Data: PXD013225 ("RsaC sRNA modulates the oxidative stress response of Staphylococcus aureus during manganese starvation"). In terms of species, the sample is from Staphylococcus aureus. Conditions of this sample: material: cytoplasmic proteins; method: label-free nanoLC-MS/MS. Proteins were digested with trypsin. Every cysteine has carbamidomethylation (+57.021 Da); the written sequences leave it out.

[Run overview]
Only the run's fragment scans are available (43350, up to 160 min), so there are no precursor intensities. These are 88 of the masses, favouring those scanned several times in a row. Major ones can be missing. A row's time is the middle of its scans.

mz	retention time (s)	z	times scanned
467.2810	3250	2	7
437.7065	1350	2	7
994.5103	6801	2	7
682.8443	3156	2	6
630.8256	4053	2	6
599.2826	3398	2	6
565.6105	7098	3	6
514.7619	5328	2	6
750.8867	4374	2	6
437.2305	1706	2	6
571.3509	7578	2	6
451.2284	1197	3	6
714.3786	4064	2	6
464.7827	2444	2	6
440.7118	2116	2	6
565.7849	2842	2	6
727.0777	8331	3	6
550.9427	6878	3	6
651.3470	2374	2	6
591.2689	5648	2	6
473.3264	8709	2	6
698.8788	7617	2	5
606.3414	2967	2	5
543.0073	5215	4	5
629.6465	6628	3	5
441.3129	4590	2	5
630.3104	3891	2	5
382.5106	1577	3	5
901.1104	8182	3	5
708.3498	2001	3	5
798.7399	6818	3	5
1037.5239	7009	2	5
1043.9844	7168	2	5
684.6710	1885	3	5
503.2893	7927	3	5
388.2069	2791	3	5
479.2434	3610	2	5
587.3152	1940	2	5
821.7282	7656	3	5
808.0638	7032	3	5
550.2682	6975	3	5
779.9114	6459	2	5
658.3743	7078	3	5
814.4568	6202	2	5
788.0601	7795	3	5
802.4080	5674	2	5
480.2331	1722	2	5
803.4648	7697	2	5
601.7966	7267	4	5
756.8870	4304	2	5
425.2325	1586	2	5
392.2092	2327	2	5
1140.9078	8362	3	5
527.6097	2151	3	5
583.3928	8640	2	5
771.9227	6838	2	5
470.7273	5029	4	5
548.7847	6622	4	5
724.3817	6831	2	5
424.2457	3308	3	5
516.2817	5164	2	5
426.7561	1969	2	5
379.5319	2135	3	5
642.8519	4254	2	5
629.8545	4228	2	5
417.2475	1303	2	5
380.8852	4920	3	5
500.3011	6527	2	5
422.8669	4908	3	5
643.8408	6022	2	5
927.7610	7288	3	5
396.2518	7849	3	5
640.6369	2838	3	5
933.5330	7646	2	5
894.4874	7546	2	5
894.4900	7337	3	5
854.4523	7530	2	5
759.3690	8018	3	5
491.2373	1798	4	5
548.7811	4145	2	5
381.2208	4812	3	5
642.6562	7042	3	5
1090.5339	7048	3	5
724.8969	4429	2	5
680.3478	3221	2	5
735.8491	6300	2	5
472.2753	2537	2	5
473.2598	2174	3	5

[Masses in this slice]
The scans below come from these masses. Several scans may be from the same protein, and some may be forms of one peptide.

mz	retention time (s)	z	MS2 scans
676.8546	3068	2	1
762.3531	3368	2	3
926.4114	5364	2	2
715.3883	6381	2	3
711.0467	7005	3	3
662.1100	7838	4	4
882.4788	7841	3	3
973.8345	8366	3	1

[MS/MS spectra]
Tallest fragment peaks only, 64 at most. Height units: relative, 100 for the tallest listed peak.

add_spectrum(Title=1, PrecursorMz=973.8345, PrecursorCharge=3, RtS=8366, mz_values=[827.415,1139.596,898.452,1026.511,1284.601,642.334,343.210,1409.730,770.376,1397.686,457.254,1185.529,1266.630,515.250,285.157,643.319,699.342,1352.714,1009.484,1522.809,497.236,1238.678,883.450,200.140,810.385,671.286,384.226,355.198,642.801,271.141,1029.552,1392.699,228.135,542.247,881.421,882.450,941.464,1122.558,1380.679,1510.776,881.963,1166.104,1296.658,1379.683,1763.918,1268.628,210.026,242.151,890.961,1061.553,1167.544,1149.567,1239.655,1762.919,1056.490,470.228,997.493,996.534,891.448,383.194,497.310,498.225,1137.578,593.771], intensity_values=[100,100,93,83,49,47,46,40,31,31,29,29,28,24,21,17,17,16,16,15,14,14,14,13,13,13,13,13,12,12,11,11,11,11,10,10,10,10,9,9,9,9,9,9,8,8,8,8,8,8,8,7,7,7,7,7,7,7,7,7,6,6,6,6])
Assignment: ETGLNPSEIDEVIIGNVLQAGQGQNPAR
Assignment confidence: 0.99
Annotation: 343.21: y3, 457.25: y4, 642.33: y6, 827.42: y8, 898.45: y9, 1026.51: y10, 1139.60: y11, 1352.71: y13, 1409.73: y14, 1522.81: y15, 515.25: b5, 941.46: b9, 1056.49: b10, 1185.53: b11, 1284.60: b12, 1397.69: b13, 1510.78: b14, 810.39: y8-NH3, 881.42: y9-NH3, 1009.48: y10-NH3, 1392.70: y14-NH3, 383.19: b4-H2O, 497.24: b5-H2O, 498.23: b5-NH3, 1379.68: b13-H2O, 200.14: LN-CO internal, 228.14: LN internal, 242.15: LQ internal, 271.14: GNV internal, 285.16: GLN internal, 384.23: IGNV internal, 542.25: PSEID internal, 671.29: PSEIDE internal, 1380.68: b13-H2O 13C

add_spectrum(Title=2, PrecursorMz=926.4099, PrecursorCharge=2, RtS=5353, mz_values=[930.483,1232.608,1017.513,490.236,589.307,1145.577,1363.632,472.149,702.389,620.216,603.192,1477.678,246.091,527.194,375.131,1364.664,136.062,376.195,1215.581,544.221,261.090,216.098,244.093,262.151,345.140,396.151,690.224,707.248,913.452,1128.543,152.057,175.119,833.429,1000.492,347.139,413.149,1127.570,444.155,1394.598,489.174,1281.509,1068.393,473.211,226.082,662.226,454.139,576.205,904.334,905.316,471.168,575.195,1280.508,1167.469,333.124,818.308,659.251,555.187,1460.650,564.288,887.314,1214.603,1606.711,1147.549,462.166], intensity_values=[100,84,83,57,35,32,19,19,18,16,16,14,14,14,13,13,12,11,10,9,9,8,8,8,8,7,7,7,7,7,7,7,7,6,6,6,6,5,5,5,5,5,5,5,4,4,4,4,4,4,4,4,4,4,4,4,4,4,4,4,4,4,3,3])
Assignment: GGMENMSQSPMLVNNSR
Assignment confidence: 0.99
Annotation: 175.12: y1, 262.15: y2, 376.20: y3, 490.24: y4, 589.31: y5, 702.39: y6, 833.43: y7, 930.48: y8, 1017.51: y9, 1145.58: y10, 1232.61: y11, 1363.63: y12, 1477.68: y13, 1606.71: y14, 246.09: b3, 375.13: b4, 489.17: b5, 620.22: b6, 707.25: b7, 473.21: y4-NH3, 913.45: y8-NH3, 1000.49: y9-NH3, 1127.57: y10-H2O, 1128.54: y10-NH3, 564.29: y10-H2O++, 1214.60: y11-H2O, 1215.58: y11-NH3, 1460.65: y13-NH3, 471.17: b5-H2O, 472.15: b5-NH3, 603.19: b6-NH3, 690.22: b7-NH3, 904.33: b9-H2O, 905.32: b9-NH3, 347.14: a4, 216.10: SQ internal, 226.08: EN-H2O internal, 244.09: EN internal, 261.09: ME internal, 333.12: NMS internal, 462.17: ENMS internal

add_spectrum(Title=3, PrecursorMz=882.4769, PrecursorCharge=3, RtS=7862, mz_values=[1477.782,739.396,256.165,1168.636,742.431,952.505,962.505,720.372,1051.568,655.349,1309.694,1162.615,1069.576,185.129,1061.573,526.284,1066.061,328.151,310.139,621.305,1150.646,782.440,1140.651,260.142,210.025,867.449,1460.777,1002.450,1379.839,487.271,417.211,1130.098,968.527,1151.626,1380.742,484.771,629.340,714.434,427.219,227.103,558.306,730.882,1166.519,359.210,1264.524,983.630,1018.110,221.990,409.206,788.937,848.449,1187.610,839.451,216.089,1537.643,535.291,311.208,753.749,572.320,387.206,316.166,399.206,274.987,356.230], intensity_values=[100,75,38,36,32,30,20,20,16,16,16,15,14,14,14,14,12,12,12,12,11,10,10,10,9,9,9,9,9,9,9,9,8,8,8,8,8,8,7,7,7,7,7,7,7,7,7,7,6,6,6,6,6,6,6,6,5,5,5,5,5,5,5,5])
Assignment: IAAMKGGLPETVPAFTVNKVCGSGLK
Assignment confidence: 0.99
Annotation: 621.31: y6, 720.37: y7, 848.45: y8, 962.51: y9, 1061.57: y10, 1162.62: y11, 1309.69: y12, 655.35: y12++, 1380.74: y13, 1477.78: y14, 739.40: y14++, 788.94: y15++, 839.45: y16++, 952.51: y18++, 1066.06: y21++, 1130.10: y22++, 185.13: b2, 256.17: b3, 387.21: b4, 572.32: b6, 629.34: b7, 742.43: b8, 968.53: b10, 484.77: b10++, 1069.58: b11, 535.29: b11++, 1168.64: b12, 1460.78: y14-NH3, 730.88: y14-NH3++, 1051.57: b11-H2O, 526.28: b11-H2O++, 1150.65: b12-H2O, 1151.63: b12-NH3, 359.21: a4, 714.43: a8, 1140.65: a12, 227.10: PE internal, 260.14: MK internal, 310.14: PET-H2O internal, 316.17: PAF internal, 328.15: PET internal, 356.23: KGGL internal, 417.21: PAFT internal, 427.22: PETV internal

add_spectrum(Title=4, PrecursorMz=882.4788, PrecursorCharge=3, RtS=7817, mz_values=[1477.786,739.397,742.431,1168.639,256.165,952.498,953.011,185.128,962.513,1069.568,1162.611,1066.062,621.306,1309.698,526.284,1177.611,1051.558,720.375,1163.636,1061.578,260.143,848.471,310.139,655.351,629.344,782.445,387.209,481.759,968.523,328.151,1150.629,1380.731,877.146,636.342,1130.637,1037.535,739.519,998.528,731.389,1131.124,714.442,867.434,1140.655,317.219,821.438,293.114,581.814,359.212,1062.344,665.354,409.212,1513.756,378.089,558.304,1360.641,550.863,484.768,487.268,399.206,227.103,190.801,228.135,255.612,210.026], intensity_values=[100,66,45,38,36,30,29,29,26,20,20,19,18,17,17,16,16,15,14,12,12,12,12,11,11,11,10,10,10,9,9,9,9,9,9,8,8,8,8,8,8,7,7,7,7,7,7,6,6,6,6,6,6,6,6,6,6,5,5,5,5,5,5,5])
The same precursor as scan 3. Recurring here: that scan's y11, y12, y12++, y13, y14, y14++, y18++ and y21++.
Assignment: IAAMKGGLPETVPAFTVNKVCGSGLK
Assignment confidence: 0.99
Annotation: 317.22: y3, 621.31: y6, 720.38: y7, 848.47: y8, 962.51: y9, 481.76: y9++, 1061.58: y10, 1162.61: y11, 581.81: y11++, 1309.70: y12, 655.35: y12++, 1380.73: y13, 1477.79: y14, 739.40: y14++, 952.50: y18++, 1066.06: y21++, 185.13: b2, 256.17: b3, 387.21: b4, 629.34: b7, 742.43: b8, 968.52: b10, 484.77: b10++, 1069.57: b11, 1168.64: b12, 1051.56: b11-H2O, 526.28: b11-H2O++, 1150.63: b12-H2O, 359.21: a4, 227.10: PE internal, 228.14: GGL internal, 260.14: MK internal, 310.14: PET-H2O internal, 328.15: PET internal

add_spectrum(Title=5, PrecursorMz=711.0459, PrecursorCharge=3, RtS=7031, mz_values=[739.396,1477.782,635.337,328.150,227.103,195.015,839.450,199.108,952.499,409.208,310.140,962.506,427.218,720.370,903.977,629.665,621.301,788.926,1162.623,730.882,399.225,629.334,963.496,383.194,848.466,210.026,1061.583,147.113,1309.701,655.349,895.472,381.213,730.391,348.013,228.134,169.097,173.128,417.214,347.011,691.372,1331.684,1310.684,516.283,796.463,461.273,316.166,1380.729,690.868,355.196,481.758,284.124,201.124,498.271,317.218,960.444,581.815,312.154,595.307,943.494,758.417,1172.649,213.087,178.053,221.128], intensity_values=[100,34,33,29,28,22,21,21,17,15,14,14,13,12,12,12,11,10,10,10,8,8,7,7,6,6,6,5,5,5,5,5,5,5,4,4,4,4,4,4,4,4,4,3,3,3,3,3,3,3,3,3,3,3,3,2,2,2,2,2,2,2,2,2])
Against scan 3, this peptide measures about 514.29 Da lighter. Shared peaks include that scan's y12, y12++, y13, y14, y14++, y15++, y16++ and y18++. Shifted by that mass: scan 3's b8 to 228.13 (b3 here).
Assignment: GGLPETVPAFTVNKVCGSGLK
Assignment confidence: 0.99
Annotation: 147.11: y1, 317.22: y3, 461.27: y5, 621.30: y6, 720.37: y7, 848.47: y8, 962.51: y9, 481.76: y9++, 1061.58: y10, 1162.62: y11, 581.82: y11++, 1309.70: y12, 655.35: y12++, 1380.73: y13, 690.87: y13++, 1477.78: y14, 739.40: y14++, 788.93: y15++, 839.45: y16++, 903.98: y17++, 952.50: y18++, 635.34: y18+++, 228.13: b3, 730.39: y14-H2O++, 730.88: y14-NH3++, 943.49: y18-H2O++, 169.10: PA internal, 173.13: TV-CO internal, 199.11: PE-CO internal, 201.12: TV internal, 227.10: PE internal, 310.14: PET-H2O internal, 316.17: PAF internal, 328.15: PET internal, 417.21: PAFT internal, 427.22: PETV internal, 516.28: PAFTV internal, 595.31: PETVPA internal, 691.37: y13++ 13C

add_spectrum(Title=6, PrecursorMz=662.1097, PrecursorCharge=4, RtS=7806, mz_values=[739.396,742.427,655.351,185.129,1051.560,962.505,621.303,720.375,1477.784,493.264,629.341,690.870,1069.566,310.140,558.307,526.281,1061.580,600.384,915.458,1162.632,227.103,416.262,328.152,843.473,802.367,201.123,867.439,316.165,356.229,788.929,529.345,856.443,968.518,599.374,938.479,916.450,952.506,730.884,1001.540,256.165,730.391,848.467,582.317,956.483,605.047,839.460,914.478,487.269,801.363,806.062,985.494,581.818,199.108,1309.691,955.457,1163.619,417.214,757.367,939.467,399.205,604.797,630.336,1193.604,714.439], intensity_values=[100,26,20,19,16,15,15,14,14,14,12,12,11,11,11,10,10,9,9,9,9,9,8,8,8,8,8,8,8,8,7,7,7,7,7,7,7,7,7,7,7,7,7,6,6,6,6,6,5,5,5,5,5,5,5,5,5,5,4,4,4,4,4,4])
The same neutral mass as scan 3, in a different charge state. The peaks in common include that scan's y11, y12, y12++, y14, y14++, y15++, y16++ and y18++.
Assignment: IAAMKGGLPETVPAFTVNKVCGSGLK
Assignment confidence: 0.99
Annotation: 621.30: y6, 720.38: y7, 848.47: y8, 962.51: y9, 1061.58: y10, 1162.63: y11, 581.82: y11++, 1309.69: y12, 655.35: y12++, 690.87: y13++, 1477.78: y14, 739.40: y14++, 493.26: y14+++, 788.93: y15++, 526.28: y15+++, 839.46: y16++, 952.51: y18++, 185.13: b2, 256.17: b3, 629.34: b7, 742.43: b8, 968.52: b10, 1069.57: b11, 1193.60: b24++, 730.39: y14-H2O++, 730.88: y14-NH3++, 1051.56: b11-H2O, 199.11: PE-CO internal, 201.12: TV internal, 227.10: PE internal, 310.14: PET-H2O internal, 316.17: PAF internal, 328.15: PET internal, 356.23: KGGL internal, 417.21: PAFT internal, 582.32: y11++ 13C
Looks chimeric with: KQELEDLESADQALLQR, charge 3, m/z 662.68; its peaks: 416.26: y3, 529.35: y4, 600.38: y5, 843.47: y7, 856.44: b7, 1001.54: y9

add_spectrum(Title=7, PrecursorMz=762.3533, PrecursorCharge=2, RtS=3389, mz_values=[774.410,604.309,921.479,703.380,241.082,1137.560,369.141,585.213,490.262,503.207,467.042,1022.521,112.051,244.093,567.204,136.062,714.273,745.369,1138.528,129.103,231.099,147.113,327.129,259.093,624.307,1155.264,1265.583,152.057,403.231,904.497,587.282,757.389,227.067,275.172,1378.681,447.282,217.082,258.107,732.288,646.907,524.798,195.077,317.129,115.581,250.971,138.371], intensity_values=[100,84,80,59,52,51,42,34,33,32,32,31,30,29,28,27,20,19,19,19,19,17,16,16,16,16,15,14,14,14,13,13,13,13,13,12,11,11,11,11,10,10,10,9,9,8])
Assignment: EEQDTFAVNSQQK
Assignment confidence: 0.99
Annotation: 147.11: y1, 275.17: y2, 403.23: y3, 490.26: y4, 604.31: y5, 703.38: y6, 774.41: y7, 921.48: y8, 1022.52: y9, 1137.56: y10, 259.09: b2, 129.10: y1-H2O, 587.28: y5-NH3, 757.39: y7-NH3, 624.31: y11-H2O++, 241.08: b2-H2O, 369.14: b3-H2O, 585.21: b5-H2O, 732.29: b6-H2O, 231.10: a2, 217.08: DT internal, 244.09: QD internal, 258.11: EQ internal

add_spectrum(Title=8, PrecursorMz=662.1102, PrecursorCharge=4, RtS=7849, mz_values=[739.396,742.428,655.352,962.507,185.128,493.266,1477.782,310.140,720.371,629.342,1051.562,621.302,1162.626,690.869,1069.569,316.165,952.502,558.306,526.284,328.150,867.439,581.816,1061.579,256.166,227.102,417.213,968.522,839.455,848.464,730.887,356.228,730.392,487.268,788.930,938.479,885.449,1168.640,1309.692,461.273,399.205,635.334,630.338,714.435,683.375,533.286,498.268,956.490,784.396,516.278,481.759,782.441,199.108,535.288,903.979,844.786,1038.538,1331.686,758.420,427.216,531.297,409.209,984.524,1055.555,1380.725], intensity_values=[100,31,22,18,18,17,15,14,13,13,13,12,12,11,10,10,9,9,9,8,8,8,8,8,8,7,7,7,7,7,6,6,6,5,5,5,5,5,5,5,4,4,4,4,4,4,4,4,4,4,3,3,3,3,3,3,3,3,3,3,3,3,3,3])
Same precursor as scan 6. Shared peaks include scan 6's y13++, y14, y14++, y14+++, y15++, y15+++, y16++ and y18++.
Assignment: IAAMKGGLPETVPAFTVNKVCGSGLK
Assignment confidence: 0.99
Annotation: 461.27: y5, 621.30: y6, 720.37: y7, 848.46: y8, 962.51: y9, 481.76: y9++, 1061.58: y10, 531.30: y10++, 1162.63: y11, 581.82: y11++, 1309.69: y12, 655.35: y12++, 1380.73: y13, 690.87: y13++, 1477.78: y14, 739.40: y14++, 493.27: y14+++, 788.93: y15++, 526.28: y15+++, 839.46: y16++, 903.98: y17++, 952.50: y18++, 635.33: y18+++, 844.79: y25+++, 185.13: b2, 256.17: b3, 629.34: b7, 742.43: b8, 968.52: b10, 1069.57: b11, 535.29: b11++, 1168.64: b12, 730.39: y14-H2O++, 730.89: y14-NH3++, 1051.56: b11-H2O, 714.44: a8, 199.11: PE-CO internal, 227.10: PE internal, 310.14: PET-H2O internal, 316.17: PAF internal, 328.15: PET internal, 356.23: KGGL internal, 417.21: PAFT internal, 427.22: PETV internal, 516.28: PAFTV internal

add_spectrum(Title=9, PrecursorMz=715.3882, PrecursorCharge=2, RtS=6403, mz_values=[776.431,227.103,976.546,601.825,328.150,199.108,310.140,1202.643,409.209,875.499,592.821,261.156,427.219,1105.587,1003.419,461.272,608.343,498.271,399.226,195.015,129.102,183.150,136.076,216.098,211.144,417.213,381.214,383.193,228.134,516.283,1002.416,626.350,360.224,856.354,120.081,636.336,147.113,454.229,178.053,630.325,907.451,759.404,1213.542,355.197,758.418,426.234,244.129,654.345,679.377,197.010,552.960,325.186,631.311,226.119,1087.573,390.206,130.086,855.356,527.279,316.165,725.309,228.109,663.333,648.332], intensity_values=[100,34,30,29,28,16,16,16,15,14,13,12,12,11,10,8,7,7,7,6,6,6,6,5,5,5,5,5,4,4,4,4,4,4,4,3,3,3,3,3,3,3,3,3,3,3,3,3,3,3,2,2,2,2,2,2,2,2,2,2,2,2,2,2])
Against scan 5, this peptide measures about 701.35 Da lighter. Shared peaks include scan 5's b3 and y1. Moved by the same mass: that scan's y9 to 261.16 (y2 here), y10 to 360.22 (y3 here), y11 to 461.27 (y4 here), y12 to 608.34 (y5 here), y13 to 679.38 (y6 here).
Assignment: GGLPETVPAFTVNK
Assignment confidence: 0.99
Annotation: 147.11: y1, 261.16: y2, 360.22: y3, 461.27: y4, 608.34: y5, 679.38: y6, 776.43: y7, 875.50: y8, 976.55: y9, 1105.59: y10, 1202.64: y11, 601.83: y11++, 228.13: b3, 325.19: b4, 454.23: b5, 654.35: b7, 129.10: y1-H2O, 130.09: y1-NH3, 244.13: y2-NH3, 758.42: y7-H2O, 759.40: y7-NH3, 1087.57: y10-H2O, 592.82: y11-H2O++, 636.34: b7-H2O, 426.23: a5, 626.35: a7, 183.15: LP-CO internal, 199.11: PE-CO internal, 211.14: LP internal, 227.10: PE internal, 310.14: PET-H2O internal, 316.17: PAF internal, 328.15: PET internal, 417.21: PAFT internal, 427.22: PETV internal, 516.28: PAFTV internal, 630.33: PAFTVN internal, 120.08: imm F, 228.11: PE internal 13C

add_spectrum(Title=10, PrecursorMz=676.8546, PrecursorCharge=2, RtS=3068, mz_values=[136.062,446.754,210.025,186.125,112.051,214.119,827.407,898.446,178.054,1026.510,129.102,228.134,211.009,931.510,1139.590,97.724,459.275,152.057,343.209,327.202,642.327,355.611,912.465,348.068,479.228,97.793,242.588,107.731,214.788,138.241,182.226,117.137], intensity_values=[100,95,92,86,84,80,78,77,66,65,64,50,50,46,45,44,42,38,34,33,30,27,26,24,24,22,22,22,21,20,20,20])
Relative to scan 1, the neutral mass is about 1566.79 Da lighter. Recurring here: that scan's y3, y6, y8, y9, y10 and y11.
Assignment: NVLQAGQGQNPAR
Assignment confidence: 0.99
Annotation: 343.21: y3, 642.33: y6, 827.41: y8, 898.45: y9, 1026.51: y10, 1139.59: y11, 214.12: b2, 327.20: b3, 186.13: a2

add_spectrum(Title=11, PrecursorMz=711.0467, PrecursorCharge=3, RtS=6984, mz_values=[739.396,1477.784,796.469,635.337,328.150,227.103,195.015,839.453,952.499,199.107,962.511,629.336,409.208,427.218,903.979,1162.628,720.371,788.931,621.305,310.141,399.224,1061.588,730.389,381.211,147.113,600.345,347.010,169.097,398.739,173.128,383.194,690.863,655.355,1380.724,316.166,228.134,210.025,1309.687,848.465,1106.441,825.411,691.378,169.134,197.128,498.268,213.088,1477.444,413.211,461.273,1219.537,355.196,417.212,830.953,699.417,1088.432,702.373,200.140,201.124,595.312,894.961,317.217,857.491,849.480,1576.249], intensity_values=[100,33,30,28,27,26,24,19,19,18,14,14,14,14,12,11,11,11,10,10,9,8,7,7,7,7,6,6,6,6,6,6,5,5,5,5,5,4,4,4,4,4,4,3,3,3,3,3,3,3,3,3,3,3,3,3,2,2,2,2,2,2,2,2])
The same precursor as scan 5. The peaks in common include that scan's y13++, y14, y14++, y15++, y16++, y17++, y18++ and y18+++.
Assignment: GGLPETVPAFTVNKVCGSGLK
Assignment confidence: 0.99
Annotation: 147.11: y1, 317.22: y3, 461.27: y5, 621.31: y6, 720.37: y7, 848.47: y8, 962.51: y9, 1061.59: y10, 1162.63: y11, 1309.69: y12, 655.36: y12++, 1380.72: y13, 690.86: y13++, 1477.78: y14, 739.40: y14++, 788.93: y15++, 839.45: y16++, 903.98: y17++, 952.50: y18++, 635.34: y18+++, 228.13: b3, 702.37: y7-H2O, 730.39: y14-H2O++, 830.95: y16-NH3++, 894.96: y17-H2O++, 200.14: a3, 169.10: PA internal, 169.13: VP-CO internal, 173.13: TV-CO internal, 197.13: VP internal, 199.11: PE-CO internal, 201.12: TV internal, 227.10: PE internal, 310.14: PET-H2O internal, 316.17: PAF internal, 328.15: PET internal, 417.21: PAFT internal, 427.22: PETV internal, 595.31: PETVPA internal

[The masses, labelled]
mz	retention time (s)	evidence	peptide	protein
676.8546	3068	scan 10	NVLQAGQGQNPAR	SAV0354
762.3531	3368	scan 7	EEQDTFAVNSQQK	a variant or close relative of SAV0354
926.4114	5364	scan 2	GGMENMSQSPMLVNNSR	SAV0354
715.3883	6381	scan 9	GGLPETVPAFTVNK	SAV0354
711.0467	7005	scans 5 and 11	GGLPETVPAFTVNKVCGSGLK	SAV0354
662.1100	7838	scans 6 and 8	IAAMKGGLPETVPAFTVNKVCGSGLK	SAV0354
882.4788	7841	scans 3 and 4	IAAMKGGLPETVPAFTVNKVCGSGLK	SAV0354
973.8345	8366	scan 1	ETGLNPSEIDEVIIGNVLQAGQGQNPAR	SAV0354

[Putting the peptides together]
- Scans 1, 2, 3, 4, 5, 6, 7, 8, 9, 10 and 11: 7 peptides of Probable acetyl-CoA acyltransferase (SAV0354, Q99WM3) or of its close relatives.